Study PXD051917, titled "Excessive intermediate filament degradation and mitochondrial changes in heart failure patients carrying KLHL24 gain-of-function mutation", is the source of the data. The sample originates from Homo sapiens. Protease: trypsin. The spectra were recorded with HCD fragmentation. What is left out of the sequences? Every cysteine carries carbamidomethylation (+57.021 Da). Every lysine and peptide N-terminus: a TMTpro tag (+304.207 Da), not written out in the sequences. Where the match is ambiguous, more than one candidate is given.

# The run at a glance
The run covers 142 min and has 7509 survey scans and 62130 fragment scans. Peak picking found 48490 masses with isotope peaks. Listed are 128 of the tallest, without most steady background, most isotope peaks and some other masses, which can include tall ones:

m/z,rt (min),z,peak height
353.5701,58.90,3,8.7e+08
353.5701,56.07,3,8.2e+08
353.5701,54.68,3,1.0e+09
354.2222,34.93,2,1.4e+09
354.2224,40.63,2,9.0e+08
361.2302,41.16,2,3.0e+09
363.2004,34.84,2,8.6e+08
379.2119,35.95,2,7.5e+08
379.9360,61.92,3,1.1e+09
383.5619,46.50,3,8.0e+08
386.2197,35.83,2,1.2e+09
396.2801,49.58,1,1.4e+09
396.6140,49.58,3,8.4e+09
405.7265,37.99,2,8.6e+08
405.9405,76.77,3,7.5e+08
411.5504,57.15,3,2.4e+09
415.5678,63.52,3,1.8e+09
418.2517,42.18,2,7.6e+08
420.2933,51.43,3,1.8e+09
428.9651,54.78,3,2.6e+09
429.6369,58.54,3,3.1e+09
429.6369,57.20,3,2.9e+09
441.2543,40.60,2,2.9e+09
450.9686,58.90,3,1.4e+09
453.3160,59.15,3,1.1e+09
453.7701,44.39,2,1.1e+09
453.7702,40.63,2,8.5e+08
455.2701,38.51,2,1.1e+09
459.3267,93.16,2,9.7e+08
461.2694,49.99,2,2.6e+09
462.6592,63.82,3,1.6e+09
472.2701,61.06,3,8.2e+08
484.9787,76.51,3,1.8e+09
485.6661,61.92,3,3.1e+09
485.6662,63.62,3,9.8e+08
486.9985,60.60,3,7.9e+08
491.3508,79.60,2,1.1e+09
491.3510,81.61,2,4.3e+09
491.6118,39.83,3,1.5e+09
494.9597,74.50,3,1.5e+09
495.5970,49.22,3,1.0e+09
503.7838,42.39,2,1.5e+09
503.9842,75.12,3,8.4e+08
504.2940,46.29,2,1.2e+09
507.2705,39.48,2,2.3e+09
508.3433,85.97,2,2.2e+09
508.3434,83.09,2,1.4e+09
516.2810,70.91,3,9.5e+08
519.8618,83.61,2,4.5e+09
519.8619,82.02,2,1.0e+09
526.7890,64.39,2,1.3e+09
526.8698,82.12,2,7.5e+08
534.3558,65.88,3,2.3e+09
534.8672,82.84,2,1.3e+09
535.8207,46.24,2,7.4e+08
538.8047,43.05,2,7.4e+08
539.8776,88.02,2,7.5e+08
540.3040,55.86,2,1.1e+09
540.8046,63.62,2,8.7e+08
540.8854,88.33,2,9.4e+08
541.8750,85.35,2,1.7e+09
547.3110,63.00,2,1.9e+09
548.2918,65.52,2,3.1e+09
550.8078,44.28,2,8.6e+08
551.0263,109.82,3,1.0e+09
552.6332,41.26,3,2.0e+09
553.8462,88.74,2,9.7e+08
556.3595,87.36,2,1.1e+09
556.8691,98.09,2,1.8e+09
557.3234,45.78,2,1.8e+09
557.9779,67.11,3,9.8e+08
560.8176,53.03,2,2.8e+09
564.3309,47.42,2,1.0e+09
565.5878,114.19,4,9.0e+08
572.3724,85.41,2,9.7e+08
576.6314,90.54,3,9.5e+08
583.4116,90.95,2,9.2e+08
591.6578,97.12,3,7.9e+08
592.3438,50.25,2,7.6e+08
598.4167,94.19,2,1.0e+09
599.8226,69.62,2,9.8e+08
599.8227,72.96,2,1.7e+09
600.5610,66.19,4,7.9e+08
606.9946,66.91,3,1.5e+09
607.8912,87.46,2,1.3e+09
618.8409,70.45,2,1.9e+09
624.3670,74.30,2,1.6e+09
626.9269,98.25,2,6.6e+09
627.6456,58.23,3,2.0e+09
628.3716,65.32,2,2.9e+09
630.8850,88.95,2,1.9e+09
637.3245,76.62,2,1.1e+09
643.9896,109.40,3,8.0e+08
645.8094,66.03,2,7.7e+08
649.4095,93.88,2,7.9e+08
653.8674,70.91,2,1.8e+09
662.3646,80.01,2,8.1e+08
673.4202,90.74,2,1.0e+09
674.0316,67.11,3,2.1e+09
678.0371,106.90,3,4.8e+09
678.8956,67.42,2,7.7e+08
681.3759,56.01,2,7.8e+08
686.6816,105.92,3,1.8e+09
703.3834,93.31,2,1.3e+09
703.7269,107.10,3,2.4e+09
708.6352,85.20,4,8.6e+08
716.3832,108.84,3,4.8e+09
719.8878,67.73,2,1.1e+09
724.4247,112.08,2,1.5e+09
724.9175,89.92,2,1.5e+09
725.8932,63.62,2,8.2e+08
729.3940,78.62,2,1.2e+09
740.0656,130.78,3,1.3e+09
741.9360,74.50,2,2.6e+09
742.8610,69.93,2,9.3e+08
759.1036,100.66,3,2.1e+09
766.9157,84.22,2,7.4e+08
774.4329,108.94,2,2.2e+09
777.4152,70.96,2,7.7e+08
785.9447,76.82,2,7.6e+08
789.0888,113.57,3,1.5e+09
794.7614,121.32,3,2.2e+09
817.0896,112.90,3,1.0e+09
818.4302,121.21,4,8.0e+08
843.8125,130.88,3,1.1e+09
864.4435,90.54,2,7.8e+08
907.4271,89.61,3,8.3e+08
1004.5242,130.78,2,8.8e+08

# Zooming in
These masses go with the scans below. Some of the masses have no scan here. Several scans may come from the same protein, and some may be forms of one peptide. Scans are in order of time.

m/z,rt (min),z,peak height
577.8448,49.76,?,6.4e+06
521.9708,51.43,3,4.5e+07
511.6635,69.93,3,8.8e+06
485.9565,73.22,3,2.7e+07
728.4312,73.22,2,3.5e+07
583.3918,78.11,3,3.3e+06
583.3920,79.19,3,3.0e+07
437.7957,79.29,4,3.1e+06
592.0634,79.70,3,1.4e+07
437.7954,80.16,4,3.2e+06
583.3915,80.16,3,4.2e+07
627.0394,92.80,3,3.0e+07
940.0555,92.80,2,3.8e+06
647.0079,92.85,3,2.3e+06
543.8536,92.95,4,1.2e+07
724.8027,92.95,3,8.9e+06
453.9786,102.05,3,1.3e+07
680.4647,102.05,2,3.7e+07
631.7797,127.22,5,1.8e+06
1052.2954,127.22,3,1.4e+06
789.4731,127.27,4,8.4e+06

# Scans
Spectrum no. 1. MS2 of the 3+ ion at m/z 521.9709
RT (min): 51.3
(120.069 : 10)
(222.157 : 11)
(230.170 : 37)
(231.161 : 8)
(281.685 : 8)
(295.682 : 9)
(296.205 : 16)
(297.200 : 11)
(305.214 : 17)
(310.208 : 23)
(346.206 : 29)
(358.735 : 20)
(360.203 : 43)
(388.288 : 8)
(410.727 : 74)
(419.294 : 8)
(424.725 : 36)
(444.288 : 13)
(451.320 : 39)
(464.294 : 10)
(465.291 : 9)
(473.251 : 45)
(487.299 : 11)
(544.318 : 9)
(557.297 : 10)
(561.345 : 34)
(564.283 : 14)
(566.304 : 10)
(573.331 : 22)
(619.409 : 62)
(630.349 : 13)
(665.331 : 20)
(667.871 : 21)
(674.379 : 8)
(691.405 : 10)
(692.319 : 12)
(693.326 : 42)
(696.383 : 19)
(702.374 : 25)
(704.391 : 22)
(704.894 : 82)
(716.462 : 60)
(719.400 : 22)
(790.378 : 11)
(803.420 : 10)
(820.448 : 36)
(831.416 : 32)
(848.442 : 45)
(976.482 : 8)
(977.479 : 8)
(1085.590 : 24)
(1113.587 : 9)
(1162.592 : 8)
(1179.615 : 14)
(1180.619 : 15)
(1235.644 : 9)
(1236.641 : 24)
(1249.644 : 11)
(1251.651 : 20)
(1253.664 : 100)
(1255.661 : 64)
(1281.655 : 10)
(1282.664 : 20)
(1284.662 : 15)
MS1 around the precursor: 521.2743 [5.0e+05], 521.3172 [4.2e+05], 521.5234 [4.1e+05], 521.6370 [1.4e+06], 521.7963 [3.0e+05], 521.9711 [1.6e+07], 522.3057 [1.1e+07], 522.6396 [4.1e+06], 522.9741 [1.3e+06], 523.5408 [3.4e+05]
Proposed peptide: REEEPPAK
Probability correct: 99%
Not ruled out: none in contention
Protein: Titin (TTN, Q8WZ42)
Fragment annotation: y3 at 619.409 | y4 at 716.462 | b5^2+ at 473.251 | b4 at 848.442 | b3^2+ at 360.203 | y1 at 451.320 | a4 at 820.448 | b4^2+ at 424.725 | b4-NH3 at 831.416 | b3-NH3 at 702.374 | a7 at 1085.590 | y3^2+ at 310.208 | b3 at 719.400 | b2-NH3 at 573.331 | y4^2+ at 358.735 | intact tag at 305.214 | b7^2+ at 557.297 | a3 at 691.405 | b7 at 1113.587 | b2^2+ at 295.682 | b1^2+ at 231.161

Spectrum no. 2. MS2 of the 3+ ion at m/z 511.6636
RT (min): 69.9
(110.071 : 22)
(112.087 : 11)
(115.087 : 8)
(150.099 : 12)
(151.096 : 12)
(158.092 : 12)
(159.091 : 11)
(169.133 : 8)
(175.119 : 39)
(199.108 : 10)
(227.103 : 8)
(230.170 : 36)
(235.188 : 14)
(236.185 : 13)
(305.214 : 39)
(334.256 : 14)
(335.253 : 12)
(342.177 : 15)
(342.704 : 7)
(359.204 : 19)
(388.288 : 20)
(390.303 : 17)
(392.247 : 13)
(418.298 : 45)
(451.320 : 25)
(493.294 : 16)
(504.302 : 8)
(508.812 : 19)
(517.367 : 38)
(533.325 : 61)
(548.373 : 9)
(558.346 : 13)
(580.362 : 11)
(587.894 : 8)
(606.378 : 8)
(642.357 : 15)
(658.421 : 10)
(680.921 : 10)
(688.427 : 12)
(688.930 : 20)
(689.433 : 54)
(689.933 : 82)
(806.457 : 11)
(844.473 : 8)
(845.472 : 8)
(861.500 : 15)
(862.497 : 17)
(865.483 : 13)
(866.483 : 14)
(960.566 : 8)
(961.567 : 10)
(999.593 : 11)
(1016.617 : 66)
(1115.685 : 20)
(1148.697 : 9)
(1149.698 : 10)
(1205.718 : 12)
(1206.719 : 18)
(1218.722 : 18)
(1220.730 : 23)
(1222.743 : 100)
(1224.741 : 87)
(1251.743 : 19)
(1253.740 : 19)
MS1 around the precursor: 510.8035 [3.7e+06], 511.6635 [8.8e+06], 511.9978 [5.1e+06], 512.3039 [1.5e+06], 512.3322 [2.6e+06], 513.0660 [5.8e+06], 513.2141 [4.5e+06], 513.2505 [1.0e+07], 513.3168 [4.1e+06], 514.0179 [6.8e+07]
Proposed peptide: IVPQKPSR
Probability correct: 98%
Not ruled out: none in contention
Protein: Titin (TTN, Q8WZ42)
Fragment annotation: y6 at 1016.617 | b1 at 418.298 | y1 at 175.119 | intact tag at 305.214 | b2 at 517.367 | y7 at 1115.685 | y6^2+ at 508.812 | y3 at 359.204 | a1 at 390.303 | y3-NH3 at 342.177 | y7^2+ at 558.346 | y1-NH3 at 158.092 | immonium R-NH3 at 112.087 | y6-NH3 at 999.593 | int. PQK at 658.421 | b5^2+ at 587.894

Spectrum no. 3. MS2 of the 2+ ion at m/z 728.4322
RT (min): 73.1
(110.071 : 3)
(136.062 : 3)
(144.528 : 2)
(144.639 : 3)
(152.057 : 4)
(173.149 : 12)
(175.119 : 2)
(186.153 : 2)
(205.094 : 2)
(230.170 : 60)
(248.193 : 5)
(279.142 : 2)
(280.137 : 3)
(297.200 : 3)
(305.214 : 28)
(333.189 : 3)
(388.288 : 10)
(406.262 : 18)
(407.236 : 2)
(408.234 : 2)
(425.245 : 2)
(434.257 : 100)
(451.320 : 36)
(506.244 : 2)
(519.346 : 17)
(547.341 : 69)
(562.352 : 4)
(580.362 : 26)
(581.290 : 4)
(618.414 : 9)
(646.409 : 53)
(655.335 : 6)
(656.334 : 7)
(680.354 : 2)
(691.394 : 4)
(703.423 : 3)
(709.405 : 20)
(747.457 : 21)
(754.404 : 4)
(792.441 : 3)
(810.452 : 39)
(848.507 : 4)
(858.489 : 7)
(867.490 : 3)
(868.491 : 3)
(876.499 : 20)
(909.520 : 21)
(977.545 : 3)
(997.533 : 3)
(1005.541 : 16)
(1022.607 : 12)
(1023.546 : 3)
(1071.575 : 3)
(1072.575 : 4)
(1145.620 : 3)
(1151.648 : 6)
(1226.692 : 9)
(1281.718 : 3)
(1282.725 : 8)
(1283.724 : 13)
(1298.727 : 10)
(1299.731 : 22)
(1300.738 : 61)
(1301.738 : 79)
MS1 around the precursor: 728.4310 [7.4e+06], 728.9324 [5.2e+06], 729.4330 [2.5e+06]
Proposed peptide: EIVTEEK
Probability correct: 99%
Not ruled out: none in contention
Protein: Titin (TTN, Q8WZ42)
Fragment annotation: b1 at 434.257 | b2 at 547.341 | b3 at 646.409 | y4 at 810.452 | y1 at 451.320 | intact tag at 305.214 | y2 at 580.362 | b4 at 747.457 | y5 at 909.520 | y3 at 709.405 | b5 at 876.499 | a1 at 406.262 | a2 at 519.346 | b6 at 1005.541 | y6 at 1022.607 | a3 at 618.414 | b5-H2O at 858.489 | y2-H2O at 562.352 | y3-H2O at 691.394 | a5 at 848.507 | y4-H2O at 792.441 | a6 at 977.545

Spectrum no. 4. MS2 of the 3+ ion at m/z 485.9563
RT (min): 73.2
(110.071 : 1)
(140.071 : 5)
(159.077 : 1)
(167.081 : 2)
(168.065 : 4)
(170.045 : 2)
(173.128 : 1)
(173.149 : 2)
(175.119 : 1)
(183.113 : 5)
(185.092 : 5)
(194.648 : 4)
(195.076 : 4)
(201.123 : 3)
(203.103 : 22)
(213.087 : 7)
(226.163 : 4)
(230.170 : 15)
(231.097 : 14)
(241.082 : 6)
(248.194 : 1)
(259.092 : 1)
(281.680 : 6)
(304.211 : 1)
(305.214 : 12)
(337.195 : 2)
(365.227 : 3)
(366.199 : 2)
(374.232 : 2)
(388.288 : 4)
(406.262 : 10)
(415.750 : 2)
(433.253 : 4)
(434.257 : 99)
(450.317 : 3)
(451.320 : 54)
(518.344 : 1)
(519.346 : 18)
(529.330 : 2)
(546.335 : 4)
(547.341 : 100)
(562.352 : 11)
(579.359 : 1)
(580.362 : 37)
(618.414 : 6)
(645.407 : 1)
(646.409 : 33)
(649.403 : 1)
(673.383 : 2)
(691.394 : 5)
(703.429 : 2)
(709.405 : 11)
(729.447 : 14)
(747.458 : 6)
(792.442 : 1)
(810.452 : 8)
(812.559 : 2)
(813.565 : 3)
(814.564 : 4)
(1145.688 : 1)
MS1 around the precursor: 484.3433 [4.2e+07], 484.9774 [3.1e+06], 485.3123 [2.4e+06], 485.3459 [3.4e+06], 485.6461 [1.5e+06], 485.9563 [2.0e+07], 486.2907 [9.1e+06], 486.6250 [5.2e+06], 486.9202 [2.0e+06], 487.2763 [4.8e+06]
Same neutral mass as scan 3, in a different charge state and at about the same time. The peaks in common include scan 3's b1, b2, b3, b4, y1, y2, y3 and y4.
Proposed peptide: EIVTEEK
Probability correct: 99%
Not ruled out: none in contention
Protein: Titin (TTN, Q8WZ42)
Fragment annotation: b2 at 547.341 | b1 at 434.257 | y1 at 451.320 | y2 at 580.362 | b3 at 646.409 | int. TE-CO at 203.103 | a2 at 519.346 | int. TE at 231.097 | b4-H2O at 729.447 | intact tag at 305.214 | y3 at 709.405 | y2-H2O at 562.352 | a1 at 406.262 | y4 at 810.452 | int. TE-H2O at 213.087 | y2-H2O^2+ at 281.680 | b4 at 747.458 | int. EE-H2O at 241.082 | a3 at 618.414 | int. VT-H2O at 183.113 | y3-H2O at 691.394 | y1^2+ at 226.163 | int. VT at 201.123 | b2-H2O at 529.330 | int. EE at 259.092 | y4-H2O at 792.442 | int. VT-CO at 173.128

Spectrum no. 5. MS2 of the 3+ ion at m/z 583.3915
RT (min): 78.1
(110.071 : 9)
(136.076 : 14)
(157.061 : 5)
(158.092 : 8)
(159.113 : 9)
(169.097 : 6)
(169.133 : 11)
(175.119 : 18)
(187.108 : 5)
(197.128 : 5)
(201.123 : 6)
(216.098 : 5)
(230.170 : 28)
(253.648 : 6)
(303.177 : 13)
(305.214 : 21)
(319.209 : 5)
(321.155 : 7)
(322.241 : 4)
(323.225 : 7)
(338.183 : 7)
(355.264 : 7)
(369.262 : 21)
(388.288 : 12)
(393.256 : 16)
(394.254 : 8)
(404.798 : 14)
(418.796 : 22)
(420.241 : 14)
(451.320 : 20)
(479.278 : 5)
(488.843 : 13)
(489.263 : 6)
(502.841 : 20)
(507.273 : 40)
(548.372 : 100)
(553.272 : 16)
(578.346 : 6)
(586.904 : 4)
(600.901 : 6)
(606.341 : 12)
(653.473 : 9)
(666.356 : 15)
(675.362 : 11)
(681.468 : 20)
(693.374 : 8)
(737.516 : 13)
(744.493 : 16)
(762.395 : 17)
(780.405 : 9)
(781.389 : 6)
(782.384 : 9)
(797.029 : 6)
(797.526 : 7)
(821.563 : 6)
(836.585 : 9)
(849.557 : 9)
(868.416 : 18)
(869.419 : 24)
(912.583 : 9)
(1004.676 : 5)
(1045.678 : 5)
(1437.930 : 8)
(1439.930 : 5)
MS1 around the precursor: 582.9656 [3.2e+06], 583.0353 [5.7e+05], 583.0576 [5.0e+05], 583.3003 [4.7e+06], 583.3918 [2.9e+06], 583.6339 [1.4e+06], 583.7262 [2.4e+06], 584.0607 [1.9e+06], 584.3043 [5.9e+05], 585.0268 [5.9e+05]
Proposed peptide: KVPAPVPK
Probability correct: 99%
Not ruled out: none in contention
Protein: Titin (TTN, Q8WZ42)
Fragment annotation: y2 at 548.372 | b2^2+ at 418.796 | b1^2+ at 369.262 | intact tag at 305.214 | b4^2+ at 502.841 | y1 at 451.320 | y4 at 744.493 | b1 at 737.516 | y6 at 912.583 | b2 at 836.585 | b6^2+ at 600.901 | b4 at 1004.676
Likely co-fragmented peptide: DSVSSVSDISQYR (3+, m/z 582.97): y1 at 175.119 | y2 at 338.183 | b2 at 507.273 | y4 at 553.272 | b3 at 606.341 | y5 at 666.356 | b4 at 693.374 | b5 at 780.405 | y6 at 781.389 | y7 at 868.416

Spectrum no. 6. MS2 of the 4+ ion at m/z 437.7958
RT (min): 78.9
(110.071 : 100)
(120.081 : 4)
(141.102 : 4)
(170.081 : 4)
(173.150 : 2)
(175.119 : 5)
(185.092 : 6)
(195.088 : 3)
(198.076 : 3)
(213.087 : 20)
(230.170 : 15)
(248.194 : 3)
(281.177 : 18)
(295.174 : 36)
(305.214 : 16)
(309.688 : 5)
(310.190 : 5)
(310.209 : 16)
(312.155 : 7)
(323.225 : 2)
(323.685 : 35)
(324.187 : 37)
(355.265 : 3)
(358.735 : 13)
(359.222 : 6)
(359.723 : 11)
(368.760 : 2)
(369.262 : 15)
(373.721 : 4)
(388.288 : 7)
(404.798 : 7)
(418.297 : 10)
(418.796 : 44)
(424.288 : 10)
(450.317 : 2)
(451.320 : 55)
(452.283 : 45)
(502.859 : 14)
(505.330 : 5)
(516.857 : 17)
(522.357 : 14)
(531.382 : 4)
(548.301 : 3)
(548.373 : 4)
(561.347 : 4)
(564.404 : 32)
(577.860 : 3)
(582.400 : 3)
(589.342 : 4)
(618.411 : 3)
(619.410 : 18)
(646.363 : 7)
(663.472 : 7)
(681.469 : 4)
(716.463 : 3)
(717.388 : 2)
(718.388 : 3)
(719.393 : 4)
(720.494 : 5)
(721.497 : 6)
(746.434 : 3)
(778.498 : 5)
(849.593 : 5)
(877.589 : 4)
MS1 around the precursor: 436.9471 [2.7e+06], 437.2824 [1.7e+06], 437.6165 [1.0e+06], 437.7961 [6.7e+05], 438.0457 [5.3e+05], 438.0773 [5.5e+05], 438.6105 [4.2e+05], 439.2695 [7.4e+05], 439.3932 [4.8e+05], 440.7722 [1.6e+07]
Proposed peptide: KVPVPPAK
Probability correct: 90%
Not ruled out: none in contention
Protein: Titin (TTN, Q8WZ42)
Fragment annotation: y1 at 451.320 | b2^2+ at 418.796 | y3 at 619.410 | b4^2+ at 516.857 | intact tag at 305.214 | y3^2+ at 310.209 | b1^2+ at 369.262 | y2 at 522.357 | y4^2+ at 358.735 | y2-NH3 at 505.330 | y4 at 716.463

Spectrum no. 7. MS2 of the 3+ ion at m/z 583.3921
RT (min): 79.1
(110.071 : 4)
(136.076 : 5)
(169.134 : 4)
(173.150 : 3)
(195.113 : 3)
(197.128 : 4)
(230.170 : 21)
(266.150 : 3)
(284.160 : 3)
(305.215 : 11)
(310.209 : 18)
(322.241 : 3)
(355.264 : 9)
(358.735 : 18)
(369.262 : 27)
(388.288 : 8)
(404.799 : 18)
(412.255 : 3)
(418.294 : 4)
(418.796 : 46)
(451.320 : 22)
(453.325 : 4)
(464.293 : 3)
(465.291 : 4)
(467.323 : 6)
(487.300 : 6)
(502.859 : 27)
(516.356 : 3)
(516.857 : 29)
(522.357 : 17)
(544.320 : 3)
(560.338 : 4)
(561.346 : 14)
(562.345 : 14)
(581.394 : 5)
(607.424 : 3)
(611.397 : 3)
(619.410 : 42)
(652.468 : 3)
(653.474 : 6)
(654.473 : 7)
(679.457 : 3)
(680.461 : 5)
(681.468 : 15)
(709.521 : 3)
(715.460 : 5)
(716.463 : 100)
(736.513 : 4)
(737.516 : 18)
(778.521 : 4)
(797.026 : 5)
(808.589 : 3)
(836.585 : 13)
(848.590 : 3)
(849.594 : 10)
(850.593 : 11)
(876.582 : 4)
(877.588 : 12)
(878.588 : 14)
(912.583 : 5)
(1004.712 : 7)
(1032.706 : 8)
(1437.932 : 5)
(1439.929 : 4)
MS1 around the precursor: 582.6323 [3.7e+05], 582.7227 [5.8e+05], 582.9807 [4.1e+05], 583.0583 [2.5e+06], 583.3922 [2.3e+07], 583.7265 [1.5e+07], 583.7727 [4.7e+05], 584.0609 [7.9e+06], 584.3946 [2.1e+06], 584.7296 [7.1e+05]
Same neutral mass as scan 6, at another charge and at about the same time. The peaks in common include that scan's b2^2+, b4^2+, y1, y2, y3, y3^2+, y4 and y4^2+.
Proposed peptide: KVPVPPAK
Probability correct: 99%
Not ruled out: none in contention
Protein: Titin (TTN, Q8WZ42)
Fragment annotation: y4 at 716.463 | b2^2+ at 418.796 | y3 at 619.410 | b4^2+ at 516.857 | b1^2+ at 369.262 | y1 at 451.320 | y4^2+ at 358.735 | y3^2+ at 310.209 | b1 at 737.516 | y2 at 522.357 | b2 at 836.585 | intact tag at 305.215 | b4 at 1032.706 | a4 at 1004.712 | b3^2+ at 467.323 | y6 at 912.583 | int. VP-CO at 169.134 | int. VP at 197.128 | a1 at 709.521 | int. PPA at 266.150 | a2 at 808.589 | int. PP at 195.113

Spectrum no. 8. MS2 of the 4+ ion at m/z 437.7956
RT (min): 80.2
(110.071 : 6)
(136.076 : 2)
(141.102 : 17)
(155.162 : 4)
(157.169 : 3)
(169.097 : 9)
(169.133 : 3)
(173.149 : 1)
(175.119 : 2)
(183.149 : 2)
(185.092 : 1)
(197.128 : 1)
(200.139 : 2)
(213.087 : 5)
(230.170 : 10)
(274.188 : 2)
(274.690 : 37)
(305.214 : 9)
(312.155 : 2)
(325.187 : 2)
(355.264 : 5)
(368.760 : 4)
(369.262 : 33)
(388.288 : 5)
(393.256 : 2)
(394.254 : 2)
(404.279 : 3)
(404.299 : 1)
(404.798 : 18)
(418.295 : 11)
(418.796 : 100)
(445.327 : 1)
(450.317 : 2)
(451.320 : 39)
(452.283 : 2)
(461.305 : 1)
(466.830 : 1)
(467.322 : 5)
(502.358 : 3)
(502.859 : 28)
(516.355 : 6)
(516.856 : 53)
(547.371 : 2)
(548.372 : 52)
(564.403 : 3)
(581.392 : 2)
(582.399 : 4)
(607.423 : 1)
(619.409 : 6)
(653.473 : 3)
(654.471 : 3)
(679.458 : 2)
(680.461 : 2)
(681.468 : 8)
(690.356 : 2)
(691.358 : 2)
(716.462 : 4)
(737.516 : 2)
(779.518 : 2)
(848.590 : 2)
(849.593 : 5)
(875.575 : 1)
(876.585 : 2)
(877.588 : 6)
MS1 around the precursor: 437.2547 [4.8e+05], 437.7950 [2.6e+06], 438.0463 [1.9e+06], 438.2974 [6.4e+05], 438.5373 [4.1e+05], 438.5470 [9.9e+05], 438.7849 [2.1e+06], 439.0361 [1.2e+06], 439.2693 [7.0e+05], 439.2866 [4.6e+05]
Proposed peptide: KVPVPAPK
Probability correct: 99%
Not ruled out: none in contention
Protein: Titin (TTN, Q8WZ42)
Fragment annotation: b2^2+ at 418.796 | b4^2+ at 516.856 | y2 at 548.372 | y1 at 451.320 | y2^2+ at 274.690 | b1^2+ at 369.262 | int. PA-CO at 141.102 | int. PA at 169.097 | intact tag at 305.214 | y3 at 619.409 | b3^2+ at 467.322 | y4 at 716.462 | int. VP-CO at 169.133 | b1 at 737.516 | int. VP at 197.128

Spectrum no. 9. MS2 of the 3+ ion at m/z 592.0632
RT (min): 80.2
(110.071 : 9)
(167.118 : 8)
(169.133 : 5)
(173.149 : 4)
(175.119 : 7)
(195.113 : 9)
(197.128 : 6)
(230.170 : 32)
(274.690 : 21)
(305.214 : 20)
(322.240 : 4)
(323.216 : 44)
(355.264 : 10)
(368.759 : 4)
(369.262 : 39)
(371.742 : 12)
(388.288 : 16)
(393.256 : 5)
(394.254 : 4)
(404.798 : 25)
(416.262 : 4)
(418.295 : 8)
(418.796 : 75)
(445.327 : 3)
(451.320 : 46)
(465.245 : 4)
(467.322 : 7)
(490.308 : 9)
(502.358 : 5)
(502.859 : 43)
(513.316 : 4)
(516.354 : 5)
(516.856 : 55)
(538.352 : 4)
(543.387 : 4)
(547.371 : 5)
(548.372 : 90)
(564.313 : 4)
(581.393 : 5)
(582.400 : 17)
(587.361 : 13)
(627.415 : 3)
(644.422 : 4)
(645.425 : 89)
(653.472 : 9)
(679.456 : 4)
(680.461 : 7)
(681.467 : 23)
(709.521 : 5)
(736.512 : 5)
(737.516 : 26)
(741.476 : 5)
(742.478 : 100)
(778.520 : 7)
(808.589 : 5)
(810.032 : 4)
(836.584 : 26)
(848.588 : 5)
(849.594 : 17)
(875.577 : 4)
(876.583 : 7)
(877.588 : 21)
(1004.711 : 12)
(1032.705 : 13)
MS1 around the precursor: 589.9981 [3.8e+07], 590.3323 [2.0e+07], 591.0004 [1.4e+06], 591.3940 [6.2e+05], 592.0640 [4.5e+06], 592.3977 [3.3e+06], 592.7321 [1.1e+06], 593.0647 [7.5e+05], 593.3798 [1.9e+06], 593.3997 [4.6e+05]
Proposed peptide: KVPVPPPK
Probability correct: 99%
Not ruled out: none in contention
Protein: Titin (TTN, Q8WZ42)
Fragment annotation: y4 at 742.478 | y2 at 548.372 | y3 at 645.425 | b2^2+ at 418.796 | b4^2+ at 516.856 | y1 at 451.320 | y3^2+ at 323.216 | b1^2+ at 369.262 | b1 at 737.516 | b2 at 836.584 | y2^2+ at 274.690 | intact tag at 305.214 | b4 at 1032.705 | y4^2+ at 371.742 | a4 at 1004.711 | int. PP at 195.113 | int. PP-CO at 167.118 | b3^2+ at 467.322 | int. VP at 197.128 | a1 at 709.521 | a2 at 808.589 | int. VP-CO at 169.133 | y3-H2O at 627.415

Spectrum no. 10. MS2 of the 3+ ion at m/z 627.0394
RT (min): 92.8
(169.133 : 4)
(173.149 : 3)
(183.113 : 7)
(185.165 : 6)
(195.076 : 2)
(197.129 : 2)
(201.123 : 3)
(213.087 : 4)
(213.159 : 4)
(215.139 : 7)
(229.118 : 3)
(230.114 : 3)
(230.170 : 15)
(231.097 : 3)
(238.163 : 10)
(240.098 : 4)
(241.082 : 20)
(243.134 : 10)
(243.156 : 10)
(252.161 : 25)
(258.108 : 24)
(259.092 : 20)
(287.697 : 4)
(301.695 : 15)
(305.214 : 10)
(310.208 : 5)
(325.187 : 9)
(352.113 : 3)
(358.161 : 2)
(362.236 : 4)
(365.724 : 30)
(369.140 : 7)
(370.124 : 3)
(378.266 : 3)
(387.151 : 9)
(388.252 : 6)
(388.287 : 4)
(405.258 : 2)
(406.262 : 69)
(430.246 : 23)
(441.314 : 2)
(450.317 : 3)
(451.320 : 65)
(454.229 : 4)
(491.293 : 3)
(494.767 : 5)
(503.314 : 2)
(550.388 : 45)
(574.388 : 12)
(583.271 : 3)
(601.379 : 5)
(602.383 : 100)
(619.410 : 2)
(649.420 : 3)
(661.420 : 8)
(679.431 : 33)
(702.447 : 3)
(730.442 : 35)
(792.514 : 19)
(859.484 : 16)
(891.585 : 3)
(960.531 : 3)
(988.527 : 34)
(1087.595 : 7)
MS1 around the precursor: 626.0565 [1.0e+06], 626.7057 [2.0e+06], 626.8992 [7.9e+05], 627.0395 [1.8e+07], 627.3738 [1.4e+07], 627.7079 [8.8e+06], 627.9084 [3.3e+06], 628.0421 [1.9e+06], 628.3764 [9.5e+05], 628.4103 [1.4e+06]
Proposed peptide: TPVQEEVIEVK
Probability correct: 99%
Not ruled out: none in contention
Protein: Titin (TTN, Q8WZ42)
Fragment annotation: b3 at 602.383 | b1 at 406.262 | y1 at 451.320 | y2 at 550.388 | b4 at 730.442 | b6 at 988.527 | y3 at 679.431 | int. QE at 258.108 | int. EE at 259.092 | int. EE-H2O at 241.082 | y4 at 792.514 | b5 at 859.484 | a3 at 574.388 | int. IE at 243.134 | intact tag at 305.214 | int. QEE at 387.151 | int. PVQ at 325.187 | y3-H2O at 661.420 | int. QEE-H2O at 369.140 | b7 at 1087.595 | int. IE-CO at 215.139 | y4-NH3^2+ at 388.252 | int. VI-CO at 185.165 | int. PV-CO at 169.133 | int. QE-H2O at 240.098 | int. VI at 213.159 | int. PVQE at 454.229 | int. PVQEE at 583.271 | y5 at 891.585 | int. EE-CO at 231.097 | a1 at 378.266 | int. QE-CO at 230.114 | a6 at 960.531 | int. EV-CO at 201.123 | a4 at 702.447 | int. EV at 229.118 | int. EEV at 358.161 | b2 at 503.314 | int. PV at 197.129

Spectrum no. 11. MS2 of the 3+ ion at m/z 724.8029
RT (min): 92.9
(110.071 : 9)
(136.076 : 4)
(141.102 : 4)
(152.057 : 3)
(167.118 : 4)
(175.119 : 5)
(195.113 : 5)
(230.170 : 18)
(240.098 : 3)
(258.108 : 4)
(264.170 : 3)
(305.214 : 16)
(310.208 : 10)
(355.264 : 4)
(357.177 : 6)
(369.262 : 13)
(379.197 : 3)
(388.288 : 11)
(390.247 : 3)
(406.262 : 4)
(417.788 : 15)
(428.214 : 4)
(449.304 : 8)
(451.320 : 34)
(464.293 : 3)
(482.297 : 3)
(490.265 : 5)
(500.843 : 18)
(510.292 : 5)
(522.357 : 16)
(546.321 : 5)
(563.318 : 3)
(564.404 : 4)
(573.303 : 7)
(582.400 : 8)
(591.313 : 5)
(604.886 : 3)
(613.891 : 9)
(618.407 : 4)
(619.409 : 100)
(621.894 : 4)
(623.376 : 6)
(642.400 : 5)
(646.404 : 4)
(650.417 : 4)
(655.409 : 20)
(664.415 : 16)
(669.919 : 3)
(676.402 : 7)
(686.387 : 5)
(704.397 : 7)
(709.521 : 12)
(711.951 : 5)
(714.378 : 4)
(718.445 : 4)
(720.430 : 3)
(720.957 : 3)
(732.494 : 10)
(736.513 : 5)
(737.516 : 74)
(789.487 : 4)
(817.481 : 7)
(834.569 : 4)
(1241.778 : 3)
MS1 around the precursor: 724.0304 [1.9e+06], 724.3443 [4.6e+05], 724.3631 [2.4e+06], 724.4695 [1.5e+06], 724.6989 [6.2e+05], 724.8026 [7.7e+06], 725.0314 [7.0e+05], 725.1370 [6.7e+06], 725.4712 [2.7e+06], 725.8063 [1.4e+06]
Proposed peptide: KPPPPTTLIPAK
Probability correct: 99%
Not ruled out: none in contention
Protein: Titin (TTN, Q8WZ42)
Fragment annotation: y3 at 619.409 | b1 at 737.516 | y1 at 451.320 | b7-H2O^2+ at 655.409 | y2 at 522.357 | intact tag at 305.214 | b7^2+ at 664.415 | b2^2+ at 417.788 | b1^2+ at 369.262 | a1 at 709.521 | y3^2+ at 310.208 | y4 at 732.494 | b6^2+ at 613.891 | int. PPTTLI at 623.376 | int. PPPPTT at 591.313 | b8-H2O^2+ at 711.951 | int. PPTTL at 510.292 | int. PP at 195.113 | int. PPPPT at 490.265 | y11^2+ at 718.445 | b2 at 834.569 | int. PP-CO at 167.118 | y10^2+ at 669.919 | b6-H2O^2+ at 604.886 | y9 at 1241.778 | b8^2+ at 720.957

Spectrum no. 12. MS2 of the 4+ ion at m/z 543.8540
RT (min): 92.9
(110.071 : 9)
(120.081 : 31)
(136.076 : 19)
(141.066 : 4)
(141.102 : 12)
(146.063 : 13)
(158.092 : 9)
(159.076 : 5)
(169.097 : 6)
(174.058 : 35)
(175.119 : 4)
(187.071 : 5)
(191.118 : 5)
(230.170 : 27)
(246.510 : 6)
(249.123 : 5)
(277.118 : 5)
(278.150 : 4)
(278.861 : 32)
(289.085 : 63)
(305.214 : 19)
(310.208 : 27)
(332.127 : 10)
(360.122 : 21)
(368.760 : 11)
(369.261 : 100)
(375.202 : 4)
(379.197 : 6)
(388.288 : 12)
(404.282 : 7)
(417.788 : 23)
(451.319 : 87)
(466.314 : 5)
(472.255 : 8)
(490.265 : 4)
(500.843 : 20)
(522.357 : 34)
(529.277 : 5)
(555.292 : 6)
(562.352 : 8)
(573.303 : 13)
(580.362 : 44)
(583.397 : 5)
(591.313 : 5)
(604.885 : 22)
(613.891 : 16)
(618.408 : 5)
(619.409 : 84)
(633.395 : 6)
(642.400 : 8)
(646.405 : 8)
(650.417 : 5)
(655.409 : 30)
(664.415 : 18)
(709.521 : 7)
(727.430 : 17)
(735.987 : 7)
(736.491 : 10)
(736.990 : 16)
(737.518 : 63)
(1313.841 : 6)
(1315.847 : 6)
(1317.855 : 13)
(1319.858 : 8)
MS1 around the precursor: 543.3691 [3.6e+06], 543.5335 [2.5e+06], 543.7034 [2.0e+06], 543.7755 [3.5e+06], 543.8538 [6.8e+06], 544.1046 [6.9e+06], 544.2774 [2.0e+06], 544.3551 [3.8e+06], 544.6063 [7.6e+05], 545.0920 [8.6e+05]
Same neutral mass as scan 11, in a different charge state and at about the same time. Shared peaks include scan 11's b1^2+, b2^2+, b6^2+, b7^2+, y1, y2, y3 and y3^2+.
Proposed peptide: KPPPPTTLIPAK
Probability correct: 99%
Not ruled out: none in contention
Protein: Titin (TTN, Q8WZ42)
Fragment annotation: b1^2+ at 369.261 | y1 at 451.319 | y3 at 619.409 | b1 at 737.518 | y2 at 522.357 | b7-H2O^2+ at 655.409 | y3^2+ at 310.208 | b2^2+ at 417.788 | b6-H2O^2+ at 604.885 | intact tag at 305.214 | b7^2+ at 664.415 | b6^2+ at 613.891 | int. PA-CO at 141.102 | a1 at 709.521 | int. PA at 169.097 | int. PPPPTT at 591.313 | b3^2+ at 466.314 | int. PPPPT at 490.265

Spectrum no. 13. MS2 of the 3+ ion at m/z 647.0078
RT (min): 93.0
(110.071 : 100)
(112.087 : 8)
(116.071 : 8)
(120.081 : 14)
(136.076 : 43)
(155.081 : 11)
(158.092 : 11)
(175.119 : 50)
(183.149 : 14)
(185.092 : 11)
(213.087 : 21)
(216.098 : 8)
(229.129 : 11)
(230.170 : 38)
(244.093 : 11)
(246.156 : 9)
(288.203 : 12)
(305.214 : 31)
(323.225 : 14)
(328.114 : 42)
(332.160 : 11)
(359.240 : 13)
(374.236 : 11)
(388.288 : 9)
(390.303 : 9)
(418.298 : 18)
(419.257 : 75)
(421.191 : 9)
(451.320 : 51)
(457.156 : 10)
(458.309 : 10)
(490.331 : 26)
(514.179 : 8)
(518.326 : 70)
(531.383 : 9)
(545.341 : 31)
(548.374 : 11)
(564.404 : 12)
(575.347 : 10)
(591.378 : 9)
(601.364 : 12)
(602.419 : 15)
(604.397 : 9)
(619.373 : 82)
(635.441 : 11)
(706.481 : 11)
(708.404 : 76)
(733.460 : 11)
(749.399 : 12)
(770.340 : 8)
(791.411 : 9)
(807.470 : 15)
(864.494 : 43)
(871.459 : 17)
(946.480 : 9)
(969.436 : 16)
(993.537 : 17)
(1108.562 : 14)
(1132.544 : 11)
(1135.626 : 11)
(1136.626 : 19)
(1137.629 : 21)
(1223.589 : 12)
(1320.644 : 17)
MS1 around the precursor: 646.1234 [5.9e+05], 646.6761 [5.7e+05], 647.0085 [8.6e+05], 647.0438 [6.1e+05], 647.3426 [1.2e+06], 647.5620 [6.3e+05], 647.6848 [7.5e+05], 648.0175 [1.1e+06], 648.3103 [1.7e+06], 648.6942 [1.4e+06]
Proposed peptide: NVTPDDEGVYSVIAR
Probability correct: 99%
Not ruled out: none in contention
Protein: Titin (TTN, Q8WZ42)
Fragment annotation: b3 at 619.373 | y6 at 708.404 | b1 at 419.257 | b2 at 518.326 | y1 at 175.119 | y8 at 864.494 | immonium Y at 136.076 | int. PDD at 328.114 | intact tag at 305.214 | y5 at 545.341 | a2 at 490.331 | int. PD at 213.087 | y12 at 1320.644 | y9 at 993.537 | y7 at 807.470 | y10 at 1108.562 | y3 at 359.240 | b3-H2O at 601.364 | y11 at 1223.589 | y1-NH3 at 158.092 | y2-NH3 at 229.129 | int. PD-CO at 185.092 | b8 at 1132.544 | y4 at 458.309 | int. PDDE at 457.156 | b6 at 946.480 | y2 at 246.156 | a3 at 591.378 | int. PDDEG at 514.179 | immonium R-NH3 at 112.087

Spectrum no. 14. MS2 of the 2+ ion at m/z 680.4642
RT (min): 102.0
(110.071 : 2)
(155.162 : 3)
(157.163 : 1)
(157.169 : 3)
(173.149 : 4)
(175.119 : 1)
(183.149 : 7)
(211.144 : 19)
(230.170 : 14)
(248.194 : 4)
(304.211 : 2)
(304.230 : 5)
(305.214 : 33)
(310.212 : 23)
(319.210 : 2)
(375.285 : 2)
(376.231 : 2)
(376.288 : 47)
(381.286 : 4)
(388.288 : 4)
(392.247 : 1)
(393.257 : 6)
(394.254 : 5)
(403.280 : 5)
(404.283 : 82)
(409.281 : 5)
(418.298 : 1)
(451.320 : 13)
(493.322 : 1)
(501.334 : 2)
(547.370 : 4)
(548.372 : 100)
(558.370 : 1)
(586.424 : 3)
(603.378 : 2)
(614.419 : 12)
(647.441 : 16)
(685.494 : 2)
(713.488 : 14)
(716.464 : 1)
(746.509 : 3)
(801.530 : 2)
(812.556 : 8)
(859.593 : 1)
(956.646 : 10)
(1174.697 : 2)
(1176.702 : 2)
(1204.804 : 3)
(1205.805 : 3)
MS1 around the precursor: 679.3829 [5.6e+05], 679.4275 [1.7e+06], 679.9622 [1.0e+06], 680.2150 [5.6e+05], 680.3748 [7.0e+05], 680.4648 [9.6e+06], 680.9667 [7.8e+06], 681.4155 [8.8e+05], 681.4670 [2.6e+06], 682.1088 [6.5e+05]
Proposed peptide: VPLVVPK
Probability correct: 99%
Not ruled out: none in contention
Protein: Titin (TTN, Q8WZ42)
Fragment annotation: y2 at 548.372 | b1 at 404.283 | a1 at 376.288 | intact tag at 305.214 | int. PLV at 310.212 | int. PL at 211.144 | y3 at 647.441 | b4 at 713.488 | y1 at 451.320 | b3 at 614.419 | y6 at 956.646 | b5 at 812.556 | int. PL-CO at 183.149 | int. PLVV at 409.281 | y4 at 746.509 | a3 at 586.424 | a4 at 685.494 | b2 at 501.334 | y5 at 859.593

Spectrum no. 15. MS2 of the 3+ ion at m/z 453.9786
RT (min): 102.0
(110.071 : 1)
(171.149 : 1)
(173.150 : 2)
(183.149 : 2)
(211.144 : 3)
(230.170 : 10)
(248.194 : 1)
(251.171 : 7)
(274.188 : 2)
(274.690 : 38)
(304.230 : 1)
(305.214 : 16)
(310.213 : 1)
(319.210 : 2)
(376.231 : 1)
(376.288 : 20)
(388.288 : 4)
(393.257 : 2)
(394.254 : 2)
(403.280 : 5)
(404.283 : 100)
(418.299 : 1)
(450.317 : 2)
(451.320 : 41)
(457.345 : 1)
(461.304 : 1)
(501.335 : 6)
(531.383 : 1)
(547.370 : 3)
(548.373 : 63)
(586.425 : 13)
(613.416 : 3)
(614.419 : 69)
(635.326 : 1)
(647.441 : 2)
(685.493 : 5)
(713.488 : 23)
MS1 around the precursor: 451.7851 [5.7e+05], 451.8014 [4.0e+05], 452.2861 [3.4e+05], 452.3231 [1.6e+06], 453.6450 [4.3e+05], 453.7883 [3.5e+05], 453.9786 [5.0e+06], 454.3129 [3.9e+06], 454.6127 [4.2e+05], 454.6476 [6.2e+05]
Same neutral mass as scan 14, at another charge and at about the same time. The peaks in common include scan 14's b1, b2, b3, b4, y1, y2 and y3.
Proposed peptide: VPLVVPK
Probability correct: 98%
Not ruled out: none in contention
Protein: Titin (TTN, Q8WZ42)
Fragment annotation: b1 at 404.283 | b3 at 614.419 | y2 at 548.373 | y1 at 451.320 | y2^2+ at 274.690 | b4 at 713.488 | a1 at 376.288 | intact tag at 305.214 | a3 at 586.425 | b2 at 501.335 | a4 at 685.493 | int. PL at 211.144 | y3 at 647.441 | int. PL-CO at 183.149 | int. PLV at 310.213

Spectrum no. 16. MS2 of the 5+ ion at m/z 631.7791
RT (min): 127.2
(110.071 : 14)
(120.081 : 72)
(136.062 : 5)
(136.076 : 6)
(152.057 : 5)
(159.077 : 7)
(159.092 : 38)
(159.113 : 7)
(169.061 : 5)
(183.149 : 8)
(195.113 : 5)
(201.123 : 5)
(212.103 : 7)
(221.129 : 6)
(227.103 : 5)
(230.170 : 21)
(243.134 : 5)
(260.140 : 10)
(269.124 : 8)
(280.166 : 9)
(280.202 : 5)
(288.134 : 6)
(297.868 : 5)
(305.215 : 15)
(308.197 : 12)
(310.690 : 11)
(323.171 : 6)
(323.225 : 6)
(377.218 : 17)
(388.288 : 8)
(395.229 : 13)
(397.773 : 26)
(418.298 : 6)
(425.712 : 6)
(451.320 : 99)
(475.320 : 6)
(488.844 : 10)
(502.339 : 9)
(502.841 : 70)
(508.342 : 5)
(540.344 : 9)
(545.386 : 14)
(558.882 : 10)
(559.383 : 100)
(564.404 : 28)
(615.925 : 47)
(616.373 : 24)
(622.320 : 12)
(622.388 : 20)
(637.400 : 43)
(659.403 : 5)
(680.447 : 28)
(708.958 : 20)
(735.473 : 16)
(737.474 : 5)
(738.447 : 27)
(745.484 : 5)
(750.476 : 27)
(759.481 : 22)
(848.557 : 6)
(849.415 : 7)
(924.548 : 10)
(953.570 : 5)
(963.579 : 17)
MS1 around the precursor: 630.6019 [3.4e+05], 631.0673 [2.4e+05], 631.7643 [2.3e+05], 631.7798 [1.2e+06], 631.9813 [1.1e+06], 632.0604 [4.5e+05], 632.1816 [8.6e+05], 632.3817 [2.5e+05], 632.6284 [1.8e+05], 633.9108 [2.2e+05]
Proposed peptide: GKPLILEGTFTGTPPISVTWK
Probability correct: 99%
Not ruled out: none in contention
Protein: Titin (TTN, Q8WZ42)
Fragment annotation: b5^2+ at 559.383 | y1 at 451.320 | immonium F at 120.081 | b4^2+ at 502.841 | b6^2+ at 615.925 | y2 at 637.400 | immonium W at 159.092 | b7^2+ at 680.447 | y3 at 738.447 | b9-H2O^2+ at 750.476 | b2^2+ at 397.773 | y8^2+ at 616.373 | b9^2+ at 759.481 | b8^2+ at 708.958 | intact tag at 305.215 | int. PPIS at 395.229 | int. PPI at 308.197 | y2-NH3^2+ at 310.690 | y5 at 924.548 | int. TW-CO at 260.140 | int. GT at 159.077 | int. TW at 288.134 | b13-H2O^2+ at 953.570 | int. LE at 243.134 | int. IS at 201.123 | int. PP at 195.113
Likely co-fragmented peptide: GLFIIDPNGVIK (3+, m/z 632.06): b2 at 475.320 | y2 at 564.404 | b3 at 622.388 | b4 at 735.473 | b5 at 848.557 | b6 at 963.579

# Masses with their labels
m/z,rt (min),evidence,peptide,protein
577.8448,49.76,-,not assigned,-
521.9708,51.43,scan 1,REEEPPAK,TTN
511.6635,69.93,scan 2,IVPQKPSR,TTN
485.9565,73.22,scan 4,EIVTEEK,TTN
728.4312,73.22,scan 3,EIVTEEK,TTN
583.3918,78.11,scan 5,KVPAPVPK,TTN
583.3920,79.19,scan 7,KVPVPPAK,TTN
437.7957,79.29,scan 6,KVPVPPAK,TTN
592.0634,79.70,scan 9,KVPVPPPK,TTN
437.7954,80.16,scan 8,KVPVPAPK,TTN
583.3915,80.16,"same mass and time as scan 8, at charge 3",KVPVPAPK,TTN
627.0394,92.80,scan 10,TPVQEEVIEVK,TTN
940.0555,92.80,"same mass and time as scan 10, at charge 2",TPVQEEVIEVK,TTN
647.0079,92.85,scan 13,NVTPDDEGVYSVIAR,TTN
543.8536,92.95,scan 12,KPPPPTTLIPAK,TTN
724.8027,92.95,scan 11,KPPPPTTLIPAK,TTN
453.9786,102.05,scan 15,VPLVVPK,TTN
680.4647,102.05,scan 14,VPLVVPK,TTN
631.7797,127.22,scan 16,GKPLILEGTFTGTPPISVTWK,TTN
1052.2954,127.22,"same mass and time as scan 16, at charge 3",GKPLILEGTFTGTPPISVTWK,TTN
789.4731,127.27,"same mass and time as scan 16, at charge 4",GKPLILEGTFTGTPPISVTWK,TTN

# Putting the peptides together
- Scans 1, 2, 3, 4, 5, 6, 7, 8, 9, 10, 11, 12, 13, 14, 15 and 16: 12 peptides of Titin (TTN, Q8WZ42). These scans cover residues 8809-8829, 9821-9835, 9939-9950, 10140-10158, 10194-10200, 10519-10526, 10611-10618, 10971-10978, 11436-11443, 11464-11471 and 11661-11667 of its 34350 residues.